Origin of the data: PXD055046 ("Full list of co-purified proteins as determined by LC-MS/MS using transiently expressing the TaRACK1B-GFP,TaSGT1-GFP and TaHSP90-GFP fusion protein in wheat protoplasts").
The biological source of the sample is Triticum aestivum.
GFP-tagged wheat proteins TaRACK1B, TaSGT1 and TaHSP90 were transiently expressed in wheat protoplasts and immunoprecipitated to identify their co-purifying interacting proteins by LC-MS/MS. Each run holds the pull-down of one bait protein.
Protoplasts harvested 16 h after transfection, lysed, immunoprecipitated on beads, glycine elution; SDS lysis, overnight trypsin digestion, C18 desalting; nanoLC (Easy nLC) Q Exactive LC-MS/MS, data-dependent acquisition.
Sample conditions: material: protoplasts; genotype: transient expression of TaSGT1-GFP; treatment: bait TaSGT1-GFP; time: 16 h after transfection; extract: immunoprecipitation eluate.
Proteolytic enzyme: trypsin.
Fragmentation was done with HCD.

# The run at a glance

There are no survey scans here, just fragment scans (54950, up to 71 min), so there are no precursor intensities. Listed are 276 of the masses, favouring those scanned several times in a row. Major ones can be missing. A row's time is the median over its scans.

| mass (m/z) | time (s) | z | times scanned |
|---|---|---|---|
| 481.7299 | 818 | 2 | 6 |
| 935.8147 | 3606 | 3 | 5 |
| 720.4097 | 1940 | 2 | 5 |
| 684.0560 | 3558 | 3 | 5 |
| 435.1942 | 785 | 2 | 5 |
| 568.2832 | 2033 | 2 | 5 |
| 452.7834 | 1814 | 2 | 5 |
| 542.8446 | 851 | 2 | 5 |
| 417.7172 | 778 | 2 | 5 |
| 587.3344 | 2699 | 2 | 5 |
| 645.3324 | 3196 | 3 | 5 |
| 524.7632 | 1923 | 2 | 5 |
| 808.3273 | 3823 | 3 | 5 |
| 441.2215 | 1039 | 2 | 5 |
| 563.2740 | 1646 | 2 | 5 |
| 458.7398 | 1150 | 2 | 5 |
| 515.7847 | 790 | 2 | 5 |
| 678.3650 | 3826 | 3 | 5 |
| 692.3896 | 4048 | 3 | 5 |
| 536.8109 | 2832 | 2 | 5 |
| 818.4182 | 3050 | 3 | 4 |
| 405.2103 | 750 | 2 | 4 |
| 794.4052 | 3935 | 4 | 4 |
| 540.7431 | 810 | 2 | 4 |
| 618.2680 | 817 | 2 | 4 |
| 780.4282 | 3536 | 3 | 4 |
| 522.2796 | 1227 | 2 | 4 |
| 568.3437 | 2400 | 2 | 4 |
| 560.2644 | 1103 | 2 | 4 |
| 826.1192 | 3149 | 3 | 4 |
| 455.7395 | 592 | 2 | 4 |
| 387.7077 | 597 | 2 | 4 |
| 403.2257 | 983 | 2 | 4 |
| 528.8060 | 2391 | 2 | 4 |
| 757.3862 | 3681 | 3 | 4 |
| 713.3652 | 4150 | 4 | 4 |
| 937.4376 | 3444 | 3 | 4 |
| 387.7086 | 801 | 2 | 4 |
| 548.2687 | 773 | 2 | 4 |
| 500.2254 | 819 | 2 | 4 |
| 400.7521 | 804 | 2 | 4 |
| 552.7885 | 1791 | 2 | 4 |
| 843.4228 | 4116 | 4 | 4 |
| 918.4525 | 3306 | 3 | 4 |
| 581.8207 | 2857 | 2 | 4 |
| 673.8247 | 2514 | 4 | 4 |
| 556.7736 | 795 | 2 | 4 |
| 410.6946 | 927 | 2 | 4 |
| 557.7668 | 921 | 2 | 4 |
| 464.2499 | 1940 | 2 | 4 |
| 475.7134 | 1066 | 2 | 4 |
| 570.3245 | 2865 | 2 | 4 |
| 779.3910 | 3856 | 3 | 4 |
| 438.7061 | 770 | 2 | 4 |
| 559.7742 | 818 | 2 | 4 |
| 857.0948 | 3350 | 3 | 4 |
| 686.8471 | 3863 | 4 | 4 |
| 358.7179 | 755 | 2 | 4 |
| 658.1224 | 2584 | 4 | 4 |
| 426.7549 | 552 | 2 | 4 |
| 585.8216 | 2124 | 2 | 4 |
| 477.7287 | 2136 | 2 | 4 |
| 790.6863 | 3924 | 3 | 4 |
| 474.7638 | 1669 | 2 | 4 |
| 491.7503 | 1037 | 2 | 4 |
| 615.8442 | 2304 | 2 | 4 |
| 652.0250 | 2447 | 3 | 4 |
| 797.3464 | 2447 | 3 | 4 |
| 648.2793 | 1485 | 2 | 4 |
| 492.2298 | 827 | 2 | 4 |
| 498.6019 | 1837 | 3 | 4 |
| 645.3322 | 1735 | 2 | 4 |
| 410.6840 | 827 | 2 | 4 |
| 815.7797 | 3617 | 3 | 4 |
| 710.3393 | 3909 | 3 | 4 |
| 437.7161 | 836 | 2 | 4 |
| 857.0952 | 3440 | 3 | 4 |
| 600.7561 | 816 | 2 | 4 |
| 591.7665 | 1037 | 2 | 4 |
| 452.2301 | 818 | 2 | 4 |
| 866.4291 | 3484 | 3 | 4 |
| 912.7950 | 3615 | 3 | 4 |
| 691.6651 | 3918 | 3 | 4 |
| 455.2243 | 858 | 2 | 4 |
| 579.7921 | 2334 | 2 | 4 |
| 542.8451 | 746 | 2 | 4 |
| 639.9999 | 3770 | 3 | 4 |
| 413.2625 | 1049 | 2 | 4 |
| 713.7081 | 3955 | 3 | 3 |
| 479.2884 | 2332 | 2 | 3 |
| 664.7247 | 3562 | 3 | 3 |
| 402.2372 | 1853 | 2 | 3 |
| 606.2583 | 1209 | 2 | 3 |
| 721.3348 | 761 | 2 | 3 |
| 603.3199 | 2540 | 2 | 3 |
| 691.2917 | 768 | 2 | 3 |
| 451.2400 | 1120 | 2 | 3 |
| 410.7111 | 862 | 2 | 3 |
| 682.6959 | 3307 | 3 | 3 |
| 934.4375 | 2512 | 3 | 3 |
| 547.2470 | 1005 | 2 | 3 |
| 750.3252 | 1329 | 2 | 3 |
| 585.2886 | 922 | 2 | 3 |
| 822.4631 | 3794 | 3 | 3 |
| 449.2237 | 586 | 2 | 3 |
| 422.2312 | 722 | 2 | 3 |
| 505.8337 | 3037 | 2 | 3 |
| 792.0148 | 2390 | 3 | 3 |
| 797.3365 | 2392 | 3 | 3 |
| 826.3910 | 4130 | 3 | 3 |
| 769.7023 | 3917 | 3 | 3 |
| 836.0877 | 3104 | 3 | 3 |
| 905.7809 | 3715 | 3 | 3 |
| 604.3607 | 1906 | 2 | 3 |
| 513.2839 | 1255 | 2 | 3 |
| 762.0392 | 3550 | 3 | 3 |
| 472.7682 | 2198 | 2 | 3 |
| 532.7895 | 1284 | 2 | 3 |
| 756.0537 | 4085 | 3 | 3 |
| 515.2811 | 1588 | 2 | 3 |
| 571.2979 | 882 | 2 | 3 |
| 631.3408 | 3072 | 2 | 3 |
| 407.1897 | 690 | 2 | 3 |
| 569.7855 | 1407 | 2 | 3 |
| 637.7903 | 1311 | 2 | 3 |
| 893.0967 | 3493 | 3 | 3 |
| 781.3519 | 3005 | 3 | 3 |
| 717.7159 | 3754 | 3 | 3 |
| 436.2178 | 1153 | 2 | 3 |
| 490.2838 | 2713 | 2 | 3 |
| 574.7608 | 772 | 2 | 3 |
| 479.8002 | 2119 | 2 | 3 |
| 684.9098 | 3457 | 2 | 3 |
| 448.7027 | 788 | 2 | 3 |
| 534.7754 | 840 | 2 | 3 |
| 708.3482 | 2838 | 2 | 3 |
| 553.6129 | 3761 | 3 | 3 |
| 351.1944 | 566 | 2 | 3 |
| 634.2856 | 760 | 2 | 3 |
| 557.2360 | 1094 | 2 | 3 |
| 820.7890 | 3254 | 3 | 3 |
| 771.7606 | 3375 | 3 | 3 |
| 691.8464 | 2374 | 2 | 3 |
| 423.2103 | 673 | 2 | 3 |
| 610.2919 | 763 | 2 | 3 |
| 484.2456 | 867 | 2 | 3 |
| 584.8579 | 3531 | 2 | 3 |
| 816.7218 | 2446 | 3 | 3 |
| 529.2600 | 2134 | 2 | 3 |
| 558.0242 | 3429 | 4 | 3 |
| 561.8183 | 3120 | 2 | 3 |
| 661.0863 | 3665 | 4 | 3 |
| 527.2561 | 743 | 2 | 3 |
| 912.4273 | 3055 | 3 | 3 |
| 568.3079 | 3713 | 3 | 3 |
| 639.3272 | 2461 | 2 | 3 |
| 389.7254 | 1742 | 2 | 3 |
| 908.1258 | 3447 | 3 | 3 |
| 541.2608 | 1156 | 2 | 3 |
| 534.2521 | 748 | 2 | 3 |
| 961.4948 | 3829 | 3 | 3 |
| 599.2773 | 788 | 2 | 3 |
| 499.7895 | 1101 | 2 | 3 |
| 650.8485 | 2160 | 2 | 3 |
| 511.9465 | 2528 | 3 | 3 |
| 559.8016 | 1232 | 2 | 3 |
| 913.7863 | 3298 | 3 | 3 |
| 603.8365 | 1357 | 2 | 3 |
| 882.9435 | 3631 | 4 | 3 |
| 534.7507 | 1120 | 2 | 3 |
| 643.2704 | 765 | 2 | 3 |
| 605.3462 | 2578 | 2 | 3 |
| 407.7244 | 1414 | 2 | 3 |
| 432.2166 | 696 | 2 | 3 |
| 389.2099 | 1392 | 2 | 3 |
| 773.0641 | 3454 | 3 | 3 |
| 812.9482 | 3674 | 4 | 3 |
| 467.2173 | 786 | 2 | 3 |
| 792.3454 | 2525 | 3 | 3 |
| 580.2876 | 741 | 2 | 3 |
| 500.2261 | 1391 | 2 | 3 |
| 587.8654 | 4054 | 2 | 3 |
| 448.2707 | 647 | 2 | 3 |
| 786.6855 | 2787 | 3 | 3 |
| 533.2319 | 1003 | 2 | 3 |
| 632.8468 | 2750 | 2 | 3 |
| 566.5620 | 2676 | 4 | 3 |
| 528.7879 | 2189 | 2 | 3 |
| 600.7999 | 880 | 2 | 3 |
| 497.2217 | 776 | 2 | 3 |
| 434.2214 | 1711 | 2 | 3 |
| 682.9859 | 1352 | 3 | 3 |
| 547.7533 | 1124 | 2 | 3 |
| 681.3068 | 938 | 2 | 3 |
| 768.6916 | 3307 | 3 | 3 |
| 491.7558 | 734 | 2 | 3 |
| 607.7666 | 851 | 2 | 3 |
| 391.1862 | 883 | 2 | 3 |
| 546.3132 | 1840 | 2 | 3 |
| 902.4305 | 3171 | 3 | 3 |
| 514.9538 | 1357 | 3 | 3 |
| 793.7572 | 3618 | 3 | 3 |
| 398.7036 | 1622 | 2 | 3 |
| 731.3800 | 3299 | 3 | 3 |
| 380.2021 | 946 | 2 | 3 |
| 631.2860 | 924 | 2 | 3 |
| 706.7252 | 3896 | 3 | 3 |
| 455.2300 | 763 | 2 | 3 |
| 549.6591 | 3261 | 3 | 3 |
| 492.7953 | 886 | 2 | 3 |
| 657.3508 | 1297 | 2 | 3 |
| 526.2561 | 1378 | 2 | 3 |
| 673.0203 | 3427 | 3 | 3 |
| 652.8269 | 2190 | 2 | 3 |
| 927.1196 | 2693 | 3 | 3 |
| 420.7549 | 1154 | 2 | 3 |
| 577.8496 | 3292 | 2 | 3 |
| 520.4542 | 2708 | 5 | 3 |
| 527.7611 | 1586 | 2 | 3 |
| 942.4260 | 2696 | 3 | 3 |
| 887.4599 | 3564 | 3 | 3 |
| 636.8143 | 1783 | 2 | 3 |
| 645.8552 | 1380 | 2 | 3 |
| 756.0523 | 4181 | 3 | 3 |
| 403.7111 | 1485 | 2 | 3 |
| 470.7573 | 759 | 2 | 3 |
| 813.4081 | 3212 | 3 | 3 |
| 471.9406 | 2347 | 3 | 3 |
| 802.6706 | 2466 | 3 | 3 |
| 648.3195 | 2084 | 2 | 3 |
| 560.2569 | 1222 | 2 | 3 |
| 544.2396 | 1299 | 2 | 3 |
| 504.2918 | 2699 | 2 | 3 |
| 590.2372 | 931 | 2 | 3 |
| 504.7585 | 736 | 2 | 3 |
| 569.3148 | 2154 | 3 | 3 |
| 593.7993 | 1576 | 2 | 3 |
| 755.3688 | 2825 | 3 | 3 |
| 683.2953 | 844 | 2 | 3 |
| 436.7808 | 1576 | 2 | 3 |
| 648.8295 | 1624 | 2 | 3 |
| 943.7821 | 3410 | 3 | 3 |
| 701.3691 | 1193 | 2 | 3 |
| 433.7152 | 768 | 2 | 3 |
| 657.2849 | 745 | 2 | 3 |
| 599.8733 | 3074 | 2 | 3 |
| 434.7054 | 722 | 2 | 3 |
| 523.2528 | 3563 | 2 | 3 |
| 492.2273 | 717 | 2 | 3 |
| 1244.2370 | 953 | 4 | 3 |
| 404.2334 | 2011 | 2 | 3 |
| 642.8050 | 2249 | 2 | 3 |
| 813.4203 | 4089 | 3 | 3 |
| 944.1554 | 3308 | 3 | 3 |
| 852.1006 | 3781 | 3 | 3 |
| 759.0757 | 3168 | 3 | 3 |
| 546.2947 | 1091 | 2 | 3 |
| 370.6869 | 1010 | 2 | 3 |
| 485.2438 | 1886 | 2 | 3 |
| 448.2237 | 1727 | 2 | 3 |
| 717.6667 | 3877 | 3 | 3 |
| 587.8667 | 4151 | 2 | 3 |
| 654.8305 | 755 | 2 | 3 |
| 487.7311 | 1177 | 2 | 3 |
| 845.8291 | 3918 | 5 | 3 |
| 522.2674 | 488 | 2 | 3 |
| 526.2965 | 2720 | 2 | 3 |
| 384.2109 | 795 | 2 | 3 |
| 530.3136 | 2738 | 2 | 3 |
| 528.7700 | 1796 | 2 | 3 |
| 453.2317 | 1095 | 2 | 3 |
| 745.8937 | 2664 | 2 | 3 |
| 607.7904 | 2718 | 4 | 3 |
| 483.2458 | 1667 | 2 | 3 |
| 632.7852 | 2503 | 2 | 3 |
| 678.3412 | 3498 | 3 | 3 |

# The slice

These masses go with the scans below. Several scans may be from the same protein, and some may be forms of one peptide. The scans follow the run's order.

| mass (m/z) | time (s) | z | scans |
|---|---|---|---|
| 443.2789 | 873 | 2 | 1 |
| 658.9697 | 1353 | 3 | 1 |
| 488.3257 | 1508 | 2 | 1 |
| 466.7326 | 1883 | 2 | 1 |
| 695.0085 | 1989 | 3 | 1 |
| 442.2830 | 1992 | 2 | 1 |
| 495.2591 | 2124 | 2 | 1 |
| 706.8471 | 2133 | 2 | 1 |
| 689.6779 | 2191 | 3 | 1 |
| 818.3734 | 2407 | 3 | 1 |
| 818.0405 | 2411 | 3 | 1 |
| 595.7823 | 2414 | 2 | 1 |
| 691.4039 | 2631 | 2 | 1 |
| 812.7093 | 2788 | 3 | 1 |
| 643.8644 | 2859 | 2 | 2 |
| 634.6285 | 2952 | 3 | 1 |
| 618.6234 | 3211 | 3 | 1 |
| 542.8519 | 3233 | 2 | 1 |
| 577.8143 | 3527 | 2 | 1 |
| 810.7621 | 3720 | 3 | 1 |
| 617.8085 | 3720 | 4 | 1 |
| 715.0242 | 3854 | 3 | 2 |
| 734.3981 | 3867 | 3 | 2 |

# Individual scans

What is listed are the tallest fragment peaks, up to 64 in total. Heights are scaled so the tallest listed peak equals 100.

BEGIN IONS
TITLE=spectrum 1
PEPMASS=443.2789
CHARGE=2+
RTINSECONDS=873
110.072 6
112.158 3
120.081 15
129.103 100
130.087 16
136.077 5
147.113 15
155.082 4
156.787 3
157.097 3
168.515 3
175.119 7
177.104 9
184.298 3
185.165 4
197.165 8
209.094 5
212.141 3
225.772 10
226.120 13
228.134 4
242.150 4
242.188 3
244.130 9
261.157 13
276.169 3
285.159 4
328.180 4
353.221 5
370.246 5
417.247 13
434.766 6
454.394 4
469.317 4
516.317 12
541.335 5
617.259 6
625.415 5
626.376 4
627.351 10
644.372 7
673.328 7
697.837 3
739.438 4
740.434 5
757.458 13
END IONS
Suggested sequence: KLQVGVNK
Confidence: firm
Lower-ranked matches: -
Peak assignments: 129.10 = y(1)-H2O; 130.09 = y(1)-NH3; 147.11 = y(1); 242.19 = b(2); 244.13 = y(2)-NH3; 261.16 = y(2); 285.16 = int(QVG); 353.22 = b(3)-NH3; 370.25 = b(3); 417.25 = y(4); 434.77 = parent-NH3(2+); 469.32 = b(4); 516.32 = y(5); 627.35 = y(6)-NH3; 644.37 = y(6); 740.43 = y(7)-NH3; 757.46 = y(7)

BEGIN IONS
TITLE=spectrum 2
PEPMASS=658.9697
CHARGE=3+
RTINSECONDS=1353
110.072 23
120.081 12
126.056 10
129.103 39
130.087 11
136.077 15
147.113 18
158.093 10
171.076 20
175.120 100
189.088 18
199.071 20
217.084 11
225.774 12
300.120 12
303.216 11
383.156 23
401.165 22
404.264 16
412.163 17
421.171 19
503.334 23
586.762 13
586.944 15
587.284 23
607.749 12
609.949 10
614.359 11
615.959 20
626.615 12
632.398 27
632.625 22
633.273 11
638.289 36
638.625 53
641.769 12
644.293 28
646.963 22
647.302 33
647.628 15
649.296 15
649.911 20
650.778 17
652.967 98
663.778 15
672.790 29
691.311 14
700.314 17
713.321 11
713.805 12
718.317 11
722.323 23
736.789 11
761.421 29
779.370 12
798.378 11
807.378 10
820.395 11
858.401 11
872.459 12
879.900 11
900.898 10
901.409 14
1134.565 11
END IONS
Suggested sequence: ESTTIVGDGSTQEEVTKR plus a calcium ion in place of two protons (+37.947 Da), site not determined
Confidence: good
Lower-ranked matches: -
Peak assignments: 158.09 = y(1)-NH3; 175.12 = y(1); 189.09 = a(2); 199.07 = b(2)-H2O; 217.08 = b(2); 300.12 = b(3)-H2O; 303.22 = y(2); 401.17 = b(4)-H2O; 404.26 = y(3); 503.33 = y(4); 586.94 = y(16)(3+); 587.28 = y(16)(3+) M+1; 614.36 = y(5)-H2O; 615.96 = y(17)(3+); 652.97 = parent-H2O(3+); 663.78 = y(12)-H2O(2+); 672.79 = y(12)(2+); 713.32 = y(13)-H2O(2+); 713.81 = y(13)-NH3(2+); 722.32 = y(13)(2+); 761.42 = y(6); 820.40 = y(15)-H2O(2+); 872.46 = y(7)-NH3; 879.90 = y(16)(2+); 900.90 = b(17)(2+); 1134.57 = y(10)

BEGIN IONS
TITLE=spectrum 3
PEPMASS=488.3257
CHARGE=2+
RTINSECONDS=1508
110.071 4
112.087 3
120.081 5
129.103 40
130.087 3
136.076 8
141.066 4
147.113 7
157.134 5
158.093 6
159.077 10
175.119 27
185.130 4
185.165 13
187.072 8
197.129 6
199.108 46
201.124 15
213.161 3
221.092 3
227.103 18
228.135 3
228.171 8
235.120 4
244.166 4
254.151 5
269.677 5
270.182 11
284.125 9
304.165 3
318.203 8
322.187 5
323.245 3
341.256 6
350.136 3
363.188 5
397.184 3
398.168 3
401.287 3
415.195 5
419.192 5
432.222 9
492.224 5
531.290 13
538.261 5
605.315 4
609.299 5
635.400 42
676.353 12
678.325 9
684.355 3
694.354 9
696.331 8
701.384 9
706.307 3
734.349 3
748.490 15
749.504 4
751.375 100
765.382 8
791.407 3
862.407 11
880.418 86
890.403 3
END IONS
Suggested sequence: VKLPHLIR
Confidence: good
Lower-ranked matches: -
Peak assignments: 110.07 = imm. H; 112.09 = imm. R-NH3; 158.09 = y(1)-NH3; 175.12 = y(1); 228.17 = b(2); 269.68 = y(4)(2+); 318.20 = y(5)(2+); 323.25 = b(3)-H2O; 341.26 = b(3); 401.29 = y(3); 635.40 = y(5); 748.49 = y(6)

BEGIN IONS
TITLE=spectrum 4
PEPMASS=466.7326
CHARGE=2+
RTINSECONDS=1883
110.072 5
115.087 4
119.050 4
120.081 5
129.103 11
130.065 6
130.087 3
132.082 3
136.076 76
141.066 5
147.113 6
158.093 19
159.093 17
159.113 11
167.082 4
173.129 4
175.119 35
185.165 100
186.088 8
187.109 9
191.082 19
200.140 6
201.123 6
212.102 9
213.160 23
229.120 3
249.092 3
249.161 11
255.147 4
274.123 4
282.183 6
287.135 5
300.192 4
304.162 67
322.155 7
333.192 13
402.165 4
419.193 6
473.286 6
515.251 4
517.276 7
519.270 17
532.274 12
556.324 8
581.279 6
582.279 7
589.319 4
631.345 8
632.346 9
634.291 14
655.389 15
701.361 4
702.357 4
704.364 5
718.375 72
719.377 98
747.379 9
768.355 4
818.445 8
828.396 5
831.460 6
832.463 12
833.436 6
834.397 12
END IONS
Suggested sequence: NALDWASR
Confidence: tentative
Lower-ranked matches: NAIDWASR [tentative]
I/L variants: identical fragment masses.
Peak assignments (first sequence): 158.09 = a(2); 159.09 = imm. W; 175.12 = y(1); 186.09 = b(2); 333.19 = y(3); 519.27 = y(4); 634.29 = y(5); 747.38 = y(6)

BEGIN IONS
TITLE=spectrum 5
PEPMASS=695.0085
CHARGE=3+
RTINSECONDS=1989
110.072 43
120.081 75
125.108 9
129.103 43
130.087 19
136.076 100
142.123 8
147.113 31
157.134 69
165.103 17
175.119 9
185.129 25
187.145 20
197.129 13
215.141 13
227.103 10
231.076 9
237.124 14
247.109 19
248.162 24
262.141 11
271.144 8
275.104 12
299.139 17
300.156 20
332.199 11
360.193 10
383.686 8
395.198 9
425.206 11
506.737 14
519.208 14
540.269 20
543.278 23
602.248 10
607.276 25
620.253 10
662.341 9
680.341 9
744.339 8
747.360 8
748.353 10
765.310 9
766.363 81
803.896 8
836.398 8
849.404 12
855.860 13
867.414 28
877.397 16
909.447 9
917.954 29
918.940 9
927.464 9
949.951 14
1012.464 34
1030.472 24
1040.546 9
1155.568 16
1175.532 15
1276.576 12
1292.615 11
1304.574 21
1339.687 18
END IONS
Suggested sequence: ALDINERELGLDHPDTM[Oxidation]K
Confidence: good
Lower-ranked matches: -
Peak assignments: 110.07 = imm. H; 129.10 = y(1)-H2O; 130.09 = y(1)-NH3; 147.11 = y(1); 157.13 = a(2); 185.13 = b(2); 300.16 = b(3); 395.20 = y(3); 543.28 = y(5)-CH4SO; 607.28 = y(5); 680.34 = y(6)-CH4SO; 744.34 = y(6); 836.40 = b(15)-NH3(2+); 917.95 = y(16)-CH4SO(2+); 949.95 = y(16)(2+); 1339.69 = b(12)

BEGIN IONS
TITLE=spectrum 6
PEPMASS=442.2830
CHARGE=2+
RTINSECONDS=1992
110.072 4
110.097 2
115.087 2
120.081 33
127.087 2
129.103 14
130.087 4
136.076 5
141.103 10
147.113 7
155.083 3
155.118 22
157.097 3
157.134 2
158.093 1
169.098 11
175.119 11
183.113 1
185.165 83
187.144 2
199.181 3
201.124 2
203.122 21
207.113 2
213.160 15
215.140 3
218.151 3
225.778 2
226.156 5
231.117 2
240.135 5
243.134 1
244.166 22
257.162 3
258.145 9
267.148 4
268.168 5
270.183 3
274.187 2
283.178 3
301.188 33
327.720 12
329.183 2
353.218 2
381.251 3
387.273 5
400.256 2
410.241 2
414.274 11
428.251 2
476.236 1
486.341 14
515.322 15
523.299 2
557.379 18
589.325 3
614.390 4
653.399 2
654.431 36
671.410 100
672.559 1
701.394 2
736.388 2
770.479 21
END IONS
Suggested sequence: LVGVTLGPK
Confidence: firm
Lower-ranked matches: -
Peak assignments: 127.09 = int(GP-CO); 129.10 = y(1)-H2O; 130.09 = y(1)-NH3; 147.11 = y(1); 155.08 = int(GP); 157.10 = int(VG); 183.11 = int(VT-H2O); 185.17 = a(2); 187.14 = int(TL-CO); 201.12 = int(VT); 213.16 = b(2); 215.14 = int(TL); 226.16 = y(2)-H2O; 240.14 = int(GVT-H2O); 244.17 = y(2); 258.15 = int(GVT); 268.17 = int(LGP); 270.18 = b(3); 283.18 = y(3)-H2O; 301.19 = y(3); 414.27 = y(4); 515.32 = y(5); 614.39 = y(6); 653.40 = y(7)-H2O; 671.41 = y(7); 770.48 = y(8)

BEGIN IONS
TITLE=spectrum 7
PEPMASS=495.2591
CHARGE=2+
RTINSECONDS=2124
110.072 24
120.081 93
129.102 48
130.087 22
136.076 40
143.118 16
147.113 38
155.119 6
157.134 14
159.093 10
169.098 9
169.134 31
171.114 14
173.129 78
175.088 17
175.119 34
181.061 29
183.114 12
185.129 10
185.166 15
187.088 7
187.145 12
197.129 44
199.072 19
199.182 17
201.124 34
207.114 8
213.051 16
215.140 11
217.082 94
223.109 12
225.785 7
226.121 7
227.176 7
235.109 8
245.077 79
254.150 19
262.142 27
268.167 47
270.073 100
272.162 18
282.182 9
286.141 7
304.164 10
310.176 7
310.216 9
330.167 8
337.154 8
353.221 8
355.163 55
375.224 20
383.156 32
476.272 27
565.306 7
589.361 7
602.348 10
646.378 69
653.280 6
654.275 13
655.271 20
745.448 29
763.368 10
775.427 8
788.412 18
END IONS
Suggested sequence: DEVGLTLDK
Confidence: firm
Lower-ranked matches: -
Peak assignments: 129.10 = y(1)-H2O; 130.09 = y(1)-NH3; 147.11 = y(1); 217.08 = a(2); 245.08 = b(2); 254.15 = int(GLT-H2O); 262.14 = y(2); 272.16 = int(GLT); 286.14 = int(EVG); 330.17 = int(TLD); 375.22 = y(3); 383.16 = b(4)-H2O; 476.27 = y(4); 589.36 = y(5); 646.38 = y(6); 745.45 = y(7)

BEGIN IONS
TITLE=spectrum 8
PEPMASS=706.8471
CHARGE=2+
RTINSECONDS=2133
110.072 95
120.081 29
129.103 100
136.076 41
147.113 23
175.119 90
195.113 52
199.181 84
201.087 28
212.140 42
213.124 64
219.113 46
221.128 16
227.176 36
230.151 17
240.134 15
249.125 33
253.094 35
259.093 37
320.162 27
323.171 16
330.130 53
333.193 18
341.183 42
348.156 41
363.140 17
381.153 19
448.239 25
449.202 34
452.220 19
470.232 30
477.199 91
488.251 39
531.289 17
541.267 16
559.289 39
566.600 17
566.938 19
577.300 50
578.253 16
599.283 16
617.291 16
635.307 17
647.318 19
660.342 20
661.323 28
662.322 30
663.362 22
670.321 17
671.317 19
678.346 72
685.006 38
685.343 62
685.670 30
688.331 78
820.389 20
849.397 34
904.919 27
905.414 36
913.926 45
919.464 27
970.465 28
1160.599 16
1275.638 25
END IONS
Suggested sequence: HDQIVSGIDWSR
Confidence: firm
Lower-ranked matches: -
Peak assignments: 110.07 = imm. H; 175.12 = y(1); 253.09 = b(2); 363.14 = b(3)-H2O; 381.15 = b(3); 662.32 = b(6)-H2O; 820.39 = y(7); 919.46 = y(8); 1160.60 = y(10); 1275.64 = y(11)

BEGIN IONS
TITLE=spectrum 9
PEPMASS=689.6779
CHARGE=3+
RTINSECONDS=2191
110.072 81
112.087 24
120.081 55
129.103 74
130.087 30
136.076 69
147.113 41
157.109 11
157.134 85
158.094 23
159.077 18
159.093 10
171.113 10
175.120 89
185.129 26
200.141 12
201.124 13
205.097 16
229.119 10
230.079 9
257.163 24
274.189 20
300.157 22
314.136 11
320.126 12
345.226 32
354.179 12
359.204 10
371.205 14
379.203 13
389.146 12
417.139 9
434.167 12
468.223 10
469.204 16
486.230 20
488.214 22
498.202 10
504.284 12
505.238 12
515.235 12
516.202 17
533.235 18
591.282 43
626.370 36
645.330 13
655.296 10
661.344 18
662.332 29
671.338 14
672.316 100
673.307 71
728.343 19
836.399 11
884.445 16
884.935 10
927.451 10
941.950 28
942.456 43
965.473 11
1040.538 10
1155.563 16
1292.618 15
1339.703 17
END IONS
Compared with scan 5, the neutral mass is about 15.99 Da lighter. Recurring here: scan 5's b(2), b(3), b(12) and y(1). Shifted by that mass, divided by the ion's charge: scan 5's y(3) to 379.20, y(5) to 591.28, y(6) to 728.34, y(16)(2+) to 941.95.
Suggested sequence: ALDINERELGLDHPDTMK
Confidence: good
Lower-ranked matches: -
Peak assignments: 110.07 = imm. H; 112.09 = imm. R-NH3; 129.10 = y(1)-H2O; 130.09 = y(1)-NH3; 147.11 = y(1); 157.13 = a(2); 185.13 = b(2); 300.16 = b(3); 314.14 = int(PDT); 379.20 = y(3); 591.28 = y(5); 661.34 = b(12)-H2O(2+); 728.34 = y(6); 836.40 = b(15)-NH3(2+); 884.45 = y(15)(2+); 941.95 = y(16)(2+); 942.46 = y(16)(2+) M+1; 1339.70 = b(12)

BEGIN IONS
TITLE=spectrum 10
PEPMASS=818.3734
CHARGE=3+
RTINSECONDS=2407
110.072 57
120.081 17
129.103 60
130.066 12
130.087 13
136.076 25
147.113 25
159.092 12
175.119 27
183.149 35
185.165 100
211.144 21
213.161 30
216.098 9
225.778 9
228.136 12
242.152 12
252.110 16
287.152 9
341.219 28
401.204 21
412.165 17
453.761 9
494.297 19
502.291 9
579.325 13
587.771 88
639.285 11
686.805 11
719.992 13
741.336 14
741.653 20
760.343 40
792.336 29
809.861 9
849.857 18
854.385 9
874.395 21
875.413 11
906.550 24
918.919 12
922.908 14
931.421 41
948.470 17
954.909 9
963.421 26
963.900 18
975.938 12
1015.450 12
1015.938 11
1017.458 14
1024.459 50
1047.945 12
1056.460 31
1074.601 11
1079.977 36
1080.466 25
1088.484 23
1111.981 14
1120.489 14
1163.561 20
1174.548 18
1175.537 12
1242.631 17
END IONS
Suggested sequence: VIQWNLDFM[Oxidation]DHNEQGDRYR selected as M+1
Confidence: good
Lower-ranked matches: -
Peak assignments: 110.07 = imm. H; 120.08 = imm. F; 136.08 = imm. Y; 159.09 = imm. W; 175.12 = y(1); 185.17 = a(2); 213.16 = b(2); 228.14 = int(NL); 242.15 = int(IQ); 252.11 = int(HN); 341.22 = b(3); 587.77 = y(9)(2+); 760.34 = y(12)-CH4SO(2+); 792.34 = y(12)(2+); 849.86 = y(13)(2+); 931.42 = y(15)-CH4SO(2+); 954.91 = y(15)-NH3(2+); 963.42 = y(15)(2+); 1024.46 = y(16)-CH4SO(2+); 1047.95 = y(16)-NH3(2+); 1056.46 = y(16)(2+); 1088.48 = y(17)-CH4SO(2+); 1111.98 = y(17)-NH3(2+); 1120.49 = y(17)(2+); 1163.56 = b(9); 1174.55 = y(9)

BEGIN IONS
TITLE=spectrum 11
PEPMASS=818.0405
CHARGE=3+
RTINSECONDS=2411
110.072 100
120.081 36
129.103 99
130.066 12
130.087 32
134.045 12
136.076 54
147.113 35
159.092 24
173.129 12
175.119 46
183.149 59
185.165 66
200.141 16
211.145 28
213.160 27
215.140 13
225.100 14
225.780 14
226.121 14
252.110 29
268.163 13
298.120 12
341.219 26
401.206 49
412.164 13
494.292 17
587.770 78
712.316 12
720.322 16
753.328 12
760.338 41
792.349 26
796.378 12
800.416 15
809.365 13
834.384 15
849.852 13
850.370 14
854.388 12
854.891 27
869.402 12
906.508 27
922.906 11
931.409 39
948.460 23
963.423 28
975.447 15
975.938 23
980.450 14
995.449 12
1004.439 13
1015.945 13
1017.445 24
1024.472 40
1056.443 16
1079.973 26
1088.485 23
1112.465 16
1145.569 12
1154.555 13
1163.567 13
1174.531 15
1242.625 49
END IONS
Suggested sequence: VIQWNLDFM[Oxidation]DHNEQGDRYR
Confidence: firm
Lower-ranked matches: -
Peak assignments: 110.07 = imm. H; 120.08 = imm. F; 136.08 = imm. Y; 159.09 = imm. W; 175.12 = y(1); 185.17 = a(2); 213.16 = b(2); 341.22 = b(3); 494.29 = y(3); 587.77 = y(9)(2+); 760.34 = y(12)-CH4SO(2+); 792.35 = y(12)(2+); 849.85 = y(13)(2+); 963.42 = y(15)(2+); 1056.44 = y(16)(2+); 1163.57 = b(9); 1174.53 = y(9)

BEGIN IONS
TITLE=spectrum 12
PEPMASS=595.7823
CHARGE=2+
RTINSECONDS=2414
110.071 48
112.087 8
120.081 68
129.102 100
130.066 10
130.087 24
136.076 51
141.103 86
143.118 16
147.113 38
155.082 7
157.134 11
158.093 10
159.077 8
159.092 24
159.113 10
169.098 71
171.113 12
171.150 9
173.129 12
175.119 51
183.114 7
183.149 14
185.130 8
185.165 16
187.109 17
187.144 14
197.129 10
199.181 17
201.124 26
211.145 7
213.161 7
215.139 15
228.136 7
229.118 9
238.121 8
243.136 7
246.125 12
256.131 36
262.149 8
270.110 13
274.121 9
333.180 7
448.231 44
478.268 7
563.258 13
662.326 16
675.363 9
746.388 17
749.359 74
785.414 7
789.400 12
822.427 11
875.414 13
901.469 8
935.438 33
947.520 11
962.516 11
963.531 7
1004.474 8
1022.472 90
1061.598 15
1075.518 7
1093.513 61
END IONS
Suggested sequence: PASWSVDSWR
Confidence: firm
Lower-ranked matches: -
Peak assignments: 112.09 = imm. R-NH3; 141.10 = a(2); 158.09 = y(1)-NH3; 159.08 = int(AS); 159.09 = imm. W; 159.11 = int(SV-CO); 169.10 = b(2); 175.12 = y(1); 187.11 = int(SV); 228.14 = a(3); 238.12 = b(3)-H2O; 246.13 = int(SW-CO); 256.13 = b(3); 274.12 = int(SW); 448.23 = y(3); 563.26 = y(4); 662.33 = y(5); 749.36 = y(6); 935.44 = y(7); 1022.47 = y(8); 1093.51 = y(9)

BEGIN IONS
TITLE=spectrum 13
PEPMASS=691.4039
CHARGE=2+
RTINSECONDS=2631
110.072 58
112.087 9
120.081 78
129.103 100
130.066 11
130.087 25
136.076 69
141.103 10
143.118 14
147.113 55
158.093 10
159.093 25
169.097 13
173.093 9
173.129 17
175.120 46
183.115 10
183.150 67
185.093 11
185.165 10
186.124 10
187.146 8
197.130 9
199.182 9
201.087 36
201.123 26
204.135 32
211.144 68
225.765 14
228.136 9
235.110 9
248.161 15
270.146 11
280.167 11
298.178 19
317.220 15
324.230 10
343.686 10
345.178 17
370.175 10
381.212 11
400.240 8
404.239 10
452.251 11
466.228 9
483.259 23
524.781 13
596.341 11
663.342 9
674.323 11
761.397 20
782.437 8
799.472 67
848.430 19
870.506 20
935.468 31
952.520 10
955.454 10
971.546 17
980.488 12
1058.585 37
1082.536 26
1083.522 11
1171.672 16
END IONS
Suggested sequence: LPLSTAPSANLIGK
Confidence: firm
Lower-ranked matches: -
Peak assignments: 129.10 = y(1)-H2O; 130.09 = y(1)-NH3; 147.11 = y(1); 183.15 = a(2); 186.12 = y(2)-H2O; 204.14 = y(2); 211.14 = b(2); 270.15 = int(TAP); 280.17 = int(PLS-H2O); 298.18 = int(PLS); 317.22 = y(3); 324.23 = b(3); 370.18 = int(PSAN); 400.24 = y(8)(2+); 483.26 = int(PSANL); 596.34 = int(PSANLI); 782.44 = y(8)-NH3; 799.47 = y(8); 870.51 = y(9); 952.52 = b(10); 971.55 = y(10); 1058.59 = y(11); 1171.67 = y(12)

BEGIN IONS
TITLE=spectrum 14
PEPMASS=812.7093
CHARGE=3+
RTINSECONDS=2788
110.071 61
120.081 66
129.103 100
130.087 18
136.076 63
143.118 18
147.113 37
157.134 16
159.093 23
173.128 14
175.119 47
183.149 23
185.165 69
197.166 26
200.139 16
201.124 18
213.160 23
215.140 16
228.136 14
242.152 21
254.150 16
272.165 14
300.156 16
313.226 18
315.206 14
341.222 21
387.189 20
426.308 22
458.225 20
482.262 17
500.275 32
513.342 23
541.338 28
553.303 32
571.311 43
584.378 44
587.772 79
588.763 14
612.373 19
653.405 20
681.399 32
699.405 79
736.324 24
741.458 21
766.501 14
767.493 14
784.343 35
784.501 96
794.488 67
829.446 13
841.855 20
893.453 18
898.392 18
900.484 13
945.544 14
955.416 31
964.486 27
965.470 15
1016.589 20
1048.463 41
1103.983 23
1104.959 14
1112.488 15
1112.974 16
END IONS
Relative to scan 11, this peptide measures about 15.99 Da lighter. Shared peaks include scan 11's b(2), b(3), y(1) and y(9)(2+). Moved by the same mass, divided by the ion's charge: that scan's y(12)(2+) to 784.34, y(13)(2+) to 841.86, y(15)(2+) to 955.42, y(16)(2+) to 1048.46.
Suggested sequence: VIQWNLDFMDHNEQGDRYR
Confidence: good
Lower-ranked matches: -
Peak assignments: 110.07 = imm. H; 120.08 = imm. F; 136.08 = imm. Y; 159.09 = imm. W; 175.12 = y(1); 185.17 = a(2); 213.16 = b(2); 313.23 = a(3); 341.22 = b(3); 587.77 = y(9)(2+); 784.34 = y(12)(2+); 841.86 = y(13)(2+); 898.39 = y(14)(2+); 955.42 = y(15)(2+); 1048.46 = y(16)(2+); 1103.98 = y(17)-NH3(2+); 1112.49 = y(17)(2+)

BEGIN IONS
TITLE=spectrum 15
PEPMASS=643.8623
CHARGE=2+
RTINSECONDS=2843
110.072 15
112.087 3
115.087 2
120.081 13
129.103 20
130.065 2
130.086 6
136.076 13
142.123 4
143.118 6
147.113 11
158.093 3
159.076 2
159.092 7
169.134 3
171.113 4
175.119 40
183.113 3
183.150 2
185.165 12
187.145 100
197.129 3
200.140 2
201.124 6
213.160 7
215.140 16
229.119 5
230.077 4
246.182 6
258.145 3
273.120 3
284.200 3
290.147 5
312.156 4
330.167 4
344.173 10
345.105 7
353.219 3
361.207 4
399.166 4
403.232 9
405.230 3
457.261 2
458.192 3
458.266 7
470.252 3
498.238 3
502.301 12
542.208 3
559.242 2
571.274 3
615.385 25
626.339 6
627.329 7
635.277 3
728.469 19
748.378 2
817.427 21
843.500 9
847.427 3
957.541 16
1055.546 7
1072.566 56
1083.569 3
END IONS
Suggested sequence: no confident match

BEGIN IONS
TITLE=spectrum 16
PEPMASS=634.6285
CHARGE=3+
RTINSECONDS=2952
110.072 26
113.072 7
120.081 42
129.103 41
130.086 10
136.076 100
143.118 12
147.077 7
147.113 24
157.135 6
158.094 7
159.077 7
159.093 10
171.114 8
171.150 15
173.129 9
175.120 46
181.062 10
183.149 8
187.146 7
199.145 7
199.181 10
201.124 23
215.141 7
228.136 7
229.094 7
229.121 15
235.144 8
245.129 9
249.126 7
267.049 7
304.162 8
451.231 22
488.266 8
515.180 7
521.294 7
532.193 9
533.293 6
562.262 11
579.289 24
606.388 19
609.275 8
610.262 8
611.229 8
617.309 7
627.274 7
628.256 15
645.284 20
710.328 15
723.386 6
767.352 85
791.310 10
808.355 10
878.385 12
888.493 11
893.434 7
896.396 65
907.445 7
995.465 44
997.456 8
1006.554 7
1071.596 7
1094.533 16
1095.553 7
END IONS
Suggested sequence: SSENNLYVVEGMQFER
Confidence: firm
Lower-ranked matches: -
Peak assignments: 120.08 = imm. F; 136.08 = imm. Y; 147.08 = a(2); 158.09 = y(1)-NH3; 171.15 = int(VV-CO); 175.12 = y(1); 199.15 = int(VV); 201.12 = int(VE-CO); 228.14 = int(NL); 229.09 = int(NN); 229.12 = int(VE); 304.16 = y(2); 451.23 = y(3); 515.18 = b(5)-NH3; 562.26 = y(4)-NH3; 579.29 = y(4); 627.27 = b(6)-H2O; 628.26 = b(6)-NH3; 645.28 = b(6); 710.33 = y(5); 767.35 = y(6); 808.36 = b(7); 878.39 = y(7)-H2O; 896.40 = y(7); 995.47 = y(8); 1094.53 = y(9)

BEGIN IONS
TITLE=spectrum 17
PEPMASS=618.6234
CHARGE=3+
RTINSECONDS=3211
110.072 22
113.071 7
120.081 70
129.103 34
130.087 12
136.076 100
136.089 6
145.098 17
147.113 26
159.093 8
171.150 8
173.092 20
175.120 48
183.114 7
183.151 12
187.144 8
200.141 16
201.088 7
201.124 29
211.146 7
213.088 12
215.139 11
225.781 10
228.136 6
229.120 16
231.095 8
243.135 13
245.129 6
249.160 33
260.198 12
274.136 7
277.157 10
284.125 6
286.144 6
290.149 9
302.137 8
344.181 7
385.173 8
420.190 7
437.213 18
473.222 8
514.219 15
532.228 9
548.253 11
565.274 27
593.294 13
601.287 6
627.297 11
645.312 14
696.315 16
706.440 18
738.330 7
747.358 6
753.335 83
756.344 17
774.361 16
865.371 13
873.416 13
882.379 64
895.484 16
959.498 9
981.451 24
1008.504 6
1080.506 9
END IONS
Suggested sequence: S[Dehydrated]AENNLYVVEGMQFDR
Confidence: tentative
Lower-ranked matches: SAE[Dehydrated]NNLYVVEGMQFDR [speculative]
Positional isomers that this scan does not fully resolve.
Peak assignments (first sequence): 113.07 = a(2); 120.08 = imm. F; 136.08 = imm. Y; 173.09 = int(AE-CO); 175.12 = y(1); 200.14 = int(NL-CO); 201.09 = int(AE); 201.12 = int(VE-CO); 228.14 = int(NL); 229.12 = int(VE); 249.16 = int(LY-CO); 274.14 = y(4)-H2O(2+); 277.16 = int(LY); 290.15 = y(2); 420.19 = y(3)-NH3; 437.21 = y(3); 548.25 = y(4)-NH3; 565.27 = y(4); 696.32 = y(5); 753.34 = y(6); 756.34 = b(7)-H2O; 873.42 = b(8); 882.38 = y(7); 981.45 = y(8); 1080.51 = y(9)

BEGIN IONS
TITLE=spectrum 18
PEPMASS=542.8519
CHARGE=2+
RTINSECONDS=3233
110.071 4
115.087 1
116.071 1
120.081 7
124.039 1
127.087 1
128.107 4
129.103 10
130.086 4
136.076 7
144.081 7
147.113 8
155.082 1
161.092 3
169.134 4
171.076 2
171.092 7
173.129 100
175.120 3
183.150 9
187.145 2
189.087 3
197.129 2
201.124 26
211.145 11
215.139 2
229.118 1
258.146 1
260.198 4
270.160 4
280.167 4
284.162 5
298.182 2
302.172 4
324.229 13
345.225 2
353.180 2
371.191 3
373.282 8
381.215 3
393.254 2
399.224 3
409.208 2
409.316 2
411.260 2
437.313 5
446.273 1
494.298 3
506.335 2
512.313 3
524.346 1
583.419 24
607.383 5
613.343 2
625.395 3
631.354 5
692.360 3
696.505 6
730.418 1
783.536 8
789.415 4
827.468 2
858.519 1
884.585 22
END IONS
Suggested sequence: SITSLPILLK
Confidence: firm
Lower-ranked matches: -
Peak assignments: 129.10 = y(1)-H2O; 130.09 = y(1)-NH3; 147.11 = y(1); 161.09 = int(TS-CO); 171.08 = int(TS-H2O); 173.13 = a(2); 183.15 = int(LP-CO); 187.15 = int(IT-CO); 189.09 = int(TS); 197.13 = int(IT-H2O); 201.12 = b(2); 211.15 = int(LP); 215.14 = int(IT); 260.20 = y(2); 284.16 = b(3)-H2O; 302.17 = b(3); 324.23 = int(LPI); 371.19 = b(4)-H2O; 373.28 = y(3); 399.22 = int(TSLP); 411.26 = int(SLPI); 437.31 = int(LPIL); 583.42 = y(5); 696.51 = y(6); 783.54 = y(7); 884.59 = y(8)

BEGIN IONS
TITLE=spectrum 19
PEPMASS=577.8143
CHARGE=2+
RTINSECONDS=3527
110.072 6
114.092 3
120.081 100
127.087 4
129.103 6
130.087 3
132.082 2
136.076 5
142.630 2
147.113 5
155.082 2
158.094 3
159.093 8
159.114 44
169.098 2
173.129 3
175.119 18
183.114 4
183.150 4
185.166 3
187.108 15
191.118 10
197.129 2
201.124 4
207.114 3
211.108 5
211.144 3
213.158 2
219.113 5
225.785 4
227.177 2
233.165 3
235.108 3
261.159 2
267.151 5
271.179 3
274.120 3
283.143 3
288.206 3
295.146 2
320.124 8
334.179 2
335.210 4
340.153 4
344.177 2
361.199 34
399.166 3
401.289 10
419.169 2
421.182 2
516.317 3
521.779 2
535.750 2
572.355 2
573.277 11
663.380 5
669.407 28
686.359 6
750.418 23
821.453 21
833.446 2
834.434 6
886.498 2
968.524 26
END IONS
Suggested sequence: SVFASFDLLR
Confidence: firm
Lower-ranked matches: -
Peak assignments: 120.08 = imm. F; 158.09 = y(1)-NH3; 159.11 = a(2); 169.10 = b(2)-H2O; 175.12 = y(1); 187.11 = b(2); 191.12 = int(FA-CO); 207.11 = int(SF-CO); 219.11 = int(FA); 227.18 = int(LL); 235.11 = int(SF); 271.18 = y(2)-NH3; 288.21 = y(2); 334.18 = b(3); 401.29 = y(3); 516.32 = y(4); 663.38 = y(5); 750.42 = y(6); 821.45 = y(7); 968.52 = y(8)

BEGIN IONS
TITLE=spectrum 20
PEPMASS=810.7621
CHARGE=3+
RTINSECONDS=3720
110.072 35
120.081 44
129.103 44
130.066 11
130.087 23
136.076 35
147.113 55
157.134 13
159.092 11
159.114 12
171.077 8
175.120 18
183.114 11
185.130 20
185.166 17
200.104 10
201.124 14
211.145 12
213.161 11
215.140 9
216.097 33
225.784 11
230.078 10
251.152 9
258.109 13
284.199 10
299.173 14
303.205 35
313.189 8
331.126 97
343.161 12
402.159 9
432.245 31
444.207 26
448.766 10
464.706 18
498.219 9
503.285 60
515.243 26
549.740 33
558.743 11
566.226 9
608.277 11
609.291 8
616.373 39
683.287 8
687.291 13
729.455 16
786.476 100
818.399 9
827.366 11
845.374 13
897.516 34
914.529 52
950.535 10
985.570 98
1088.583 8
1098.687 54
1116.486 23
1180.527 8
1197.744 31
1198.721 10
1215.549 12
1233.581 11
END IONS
Suggested sequence: TNDLAGDGTTTSVVLAQGLIAEGVK
Confidence: firm
Lower-ranked matches: -
Peak assignments: 129.10 = y(1)-H2O; 130.09 = y(1)-NH3; 147.11 = y(1); 157.13 = int(LA-CO); 185.13 = int(LA); 185.17 = int(VL-CO); 200.10 = int(AQ); 213.16 = int(VL); 216.10 = b(2); 230.08 = int(ND); 258.11 = int(AEG); 284.20 = int(VLA); 299.17 = int(QGL); 303.21 = y(3); 313.19 = int(LAQ); 331.13 = b(3); 343.16 = int(NDL); 432.25 = y(4); 444.21 = b(4); 448.77 = y(9)-H2O(2+); 498.22 = b(5)-NH3; 503.29 = y(5); 515.24 = b(5); 616.37 = y(6); 687.29 = b(7); 729.46 = y(7); 786.48 = y(8); 827.37 = b(9)-H2O; 845.37 = b(9); 897.52 = y(9)-NH3; 914.53 = y(9); 985.57 = y(10); 1116.49 = b(12)-H2O; 1215.55 = b(13)-H2O; 1233.58 = b(13)

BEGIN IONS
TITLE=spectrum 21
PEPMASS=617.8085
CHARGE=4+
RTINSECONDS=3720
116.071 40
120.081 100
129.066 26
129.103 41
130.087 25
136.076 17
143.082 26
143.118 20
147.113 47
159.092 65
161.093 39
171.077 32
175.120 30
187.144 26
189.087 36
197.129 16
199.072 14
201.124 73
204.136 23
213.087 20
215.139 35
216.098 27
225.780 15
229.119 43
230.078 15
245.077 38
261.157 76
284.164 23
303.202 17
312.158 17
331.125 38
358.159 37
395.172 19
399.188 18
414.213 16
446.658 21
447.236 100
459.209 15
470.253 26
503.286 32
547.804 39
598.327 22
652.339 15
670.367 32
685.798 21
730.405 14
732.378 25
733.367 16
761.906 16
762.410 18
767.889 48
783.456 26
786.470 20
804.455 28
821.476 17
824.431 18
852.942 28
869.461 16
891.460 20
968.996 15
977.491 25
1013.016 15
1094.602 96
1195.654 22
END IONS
Suggested sequence: unidentified

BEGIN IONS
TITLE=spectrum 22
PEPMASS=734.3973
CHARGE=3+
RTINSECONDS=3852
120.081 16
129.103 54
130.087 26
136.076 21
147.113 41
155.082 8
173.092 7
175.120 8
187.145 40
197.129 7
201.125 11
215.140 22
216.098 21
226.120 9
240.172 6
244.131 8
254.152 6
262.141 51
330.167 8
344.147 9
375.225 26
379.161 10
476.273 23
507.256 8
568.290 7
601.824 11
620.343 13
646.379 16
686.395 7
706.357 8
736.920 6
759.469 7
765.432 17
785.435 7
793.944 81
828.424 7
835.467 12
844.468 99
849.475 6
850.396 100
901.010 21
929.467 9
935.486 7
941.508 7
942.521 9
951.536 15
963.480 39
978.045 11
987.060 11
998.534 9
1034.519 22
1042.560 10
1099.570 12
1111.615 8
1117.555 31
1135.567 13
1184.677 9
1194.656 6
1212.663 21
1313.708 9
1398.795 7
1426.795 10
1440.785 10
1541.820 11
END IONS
Suggested sequence: DIATLTGGTVIREEIGLSLDK
Confidence: good
Lower-ranked matches: -
Peak assignments: 129.10 = y(1)-H2O; 130.09 = y(1)-NH3; 147.11 = y(1); 155.08 = int(AT-H2O); 173.09 = int(AT); 187.15 = int(TL-CO); 197.13 = int(TL-H2O); 201.13 = a(2); 215.14 = int(TL); 216.10 = int(TGG); 244.13 = y(2)-H2O; 262.14 = y(2); 375.23 = y(3); 686.40 = y(12)(2+); 736.92 = y(13)(2+); 765.43 = y(14)(2+); 785.44 = b(15)(2+); 793.94 = y(15)(2+); 835.47 = y(16)-H2O(2+); 844.47 = y(16)(2+); 901.01 = y(17)(2+); 942.52 = y(18)-H2O(2+); 951.54 = y(18)(2+); 978.05 = y(19)-H2O(2+); 987.06 = y(19)(2+)

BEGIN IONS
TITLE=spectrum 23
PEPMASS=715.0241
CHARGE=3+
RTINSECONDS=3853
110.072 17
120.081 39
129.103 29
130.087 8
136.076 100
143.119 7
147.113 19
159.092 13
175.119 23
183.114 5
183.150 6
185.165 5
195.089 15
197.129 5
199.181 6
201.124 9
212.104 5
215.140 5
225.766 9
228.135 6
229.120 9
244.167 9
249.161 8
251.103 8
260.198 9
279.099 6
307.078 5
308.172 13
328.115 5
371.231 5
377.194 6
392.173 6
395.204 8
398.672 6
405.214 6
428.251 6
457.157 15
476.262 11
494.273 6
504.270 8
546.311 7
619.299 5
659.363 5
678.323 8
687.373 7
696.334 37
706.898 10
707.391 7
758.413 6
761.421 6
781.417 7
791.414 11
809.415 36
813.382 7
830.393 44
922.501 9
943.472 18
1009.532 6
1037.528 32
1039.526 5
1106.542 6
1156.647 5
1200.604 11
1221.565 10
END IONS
Suggested sequence: GHLSVSDLLDYINPDDELK
Confidence: firm
Lower-ranked matches: -
Peak assignments: 110.07 = imm. H; 129.10 = y(1)-H2O; 130.09 = y(1)-NH3; 136.08 = imm. Y; 147.11 = y(1); 183.11 = int(LS-H2O); 195.09 = b(2); 201.12 = int(LS); 212.10 = int(NP); 228.14 = int(IN); 229.12 = int(DL); 251.10 = int(DY-CO); 260.20 = y(2); 279.10 = int(DY); 308.17 = b(3); 328.12 = int(PDD); 371.23 = y(3)-H2O; 377.19 = b(4)-H2O; 395.20 = b(4); 405.21 = b(8)(2+); 457.16 = int(PDDE); 476.26 = b(5)-H2O; 494.27 = b(5); 504.27 = y(4); 619.30 = y(5); 678.32 = b(7)-H2O; 696.33 = b(7); 791.41 = b(8)-H2O; 809.42 = b(8); 830.39 = y(7); 922.50 = b(9); 943.47 = y(8); 1009.53 = a(10); 1037.53 = b(10); 1106.54 = y(9); 1200.60 = b(11); 1221.57 = y(10)

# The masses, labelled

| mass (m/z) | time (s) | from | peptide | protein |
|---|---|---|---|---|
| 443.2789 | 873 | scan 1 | KLQVGVNK | RuBisCO large subunit-binding protein subunit beta, chloroplastic (A0A3B6I5K9) |
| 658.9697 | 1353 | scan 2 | ESTTIVGDGSTQEEVTKR and a calcium ion in place of two protons (+37.947 Da), position not fixed by the fragments | RuBisCO large subunit-binding protein subunit beta, chloroplastic (A0A3B6I5K9) |
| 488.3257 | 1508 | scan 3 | VKLPHLIR | Phospho-2-dehydro-3-deoxyheptonate aldolase (A0A3B6C4X7) |
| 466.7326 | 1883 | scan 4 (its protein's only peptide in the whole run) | NALDWASR (I or L uncertain) | NAD(P)H dehydrogenase (quinone) (A0A3B6ERR4) (rests on one peptide) |
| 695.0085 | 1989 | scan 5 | ALDINERELGLDHPDTM[Oxidation]K | Clu domain-containing protein (A0A3B6QJH8) |
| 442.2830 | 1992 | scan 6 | LVGVTLGPK | RuBisCO large subunit-binding protein subunit beta, chloroplastic (A0A3B6I5K9) |
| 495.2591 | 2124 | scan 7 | DEVGLTLDK | RuBisCO large subunit-binding protein subunit beta, chloroplastic (A0A3B6I5K9) |
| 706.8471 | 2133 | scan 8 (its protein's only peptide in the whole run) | HDQIVSGIDWSR | Actin-related protein 2/3 complex subunit (A0A9R1LDR0) (rests on one peptide) |
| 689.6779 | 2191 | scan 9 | ALDINERELGLDHPDTMK | Clu domain-containing protein (A0A3B6QJH8) |
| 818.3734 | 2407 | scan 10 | VIQWNLDFM[Oxidation]DHNEQGDRYR selected as M+1 | Phospho-2-dehydro-3-deoxyheptonate aldolase (A0A3B6C4X7) |
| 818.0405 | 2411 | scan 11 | VIQWNLDFM[Oxidation]DHNEQGDRYR | Phospho-2-dehydro-3-deoxyheptonate aldolase (A0A3B6C4X7) |
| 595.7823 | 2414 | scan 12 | PASWSVDSWR | Phospho-2-dehydro-3-deoxyheptonate aldolase (A0A3B6C4X7) |
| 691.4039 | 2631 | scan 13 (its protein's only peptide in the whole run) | LPLSTAPSANLIGK | GYF domain-containing protein (A0A9R1EDU4) (rests on one peptide) |
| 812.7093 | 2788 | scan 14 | VIQWNLDFMDHNEQGDRYR | Phospho-2-dehydro-3-deoxyheptonate aldolase (A0A3B6C4X7) |
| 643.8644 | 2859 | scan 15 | unknown | - |
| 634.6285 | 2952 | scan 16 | SSENNLYVVEGMQFER | RuBisCO large subunit-binding protein subunit beta, chloroplastic (A0A3B6I5K9) |
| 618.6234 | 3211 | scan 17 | S[Dehydrated]AENNLYVVEGMQFDR (site uncertain) | a variant or close relative of RuBisCO large subunit-binding protein subunit beta, chloroplastic (A0A3B6I5K9) |
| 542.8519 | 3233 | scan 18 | SITSLPILLK | (S)-2-hydroxy-acid oxidase (A0A3B6ATV2) |
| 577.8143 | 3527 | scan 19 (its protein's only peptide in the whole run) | SVFASFDLLR | Phospholipase A1 (A0A7H4LAB0) (rests on one peptide) |
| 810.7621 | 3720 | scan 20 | TNDLAGDGTTTSVVLAQGLIAEGVK | RuBisCO large subunit-binding protein subunit beta, chloroplastic (A0A3B6I5K9) |
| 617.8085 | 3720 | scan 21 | unknown | - |
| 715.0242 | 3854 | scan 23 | GHLSVSDLLDYINPDDELK | Clu domain-containing protein (A0A3B6QJH8) |
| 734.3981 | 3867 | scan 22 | DIATLTGGTVIREEIGLSLDK | a variant or close relative of RuBisCO large subunit-binding protein subunit beta, chloroplastic (A0A3B6I5K9) |

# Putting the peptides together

- Scans 1, 2, 6, 7, 16, 17, 20 and 22: 8 peptides of RuBisCO large subunit-binding protein subunit beta, chloroplastic (A0A3B6I5K9) or of its close relatives.
- Scans 3, 10, 11, 12 and 14: 3 peptides of Phospho-2-dehydro-3-deoxyheptonate aldolase (LOC123044160, A0A3B6C4X7). These scans cover residues 75-84, 255-273 and 402-409 of its 537 residues.
- Scans 5, 9 and 23: 2 peptides of Clu domain-containing protein (LOC123145880, A0A3B6QJH8). These scans cover residues 937-954 and 1114-1132 of its 1793 residues.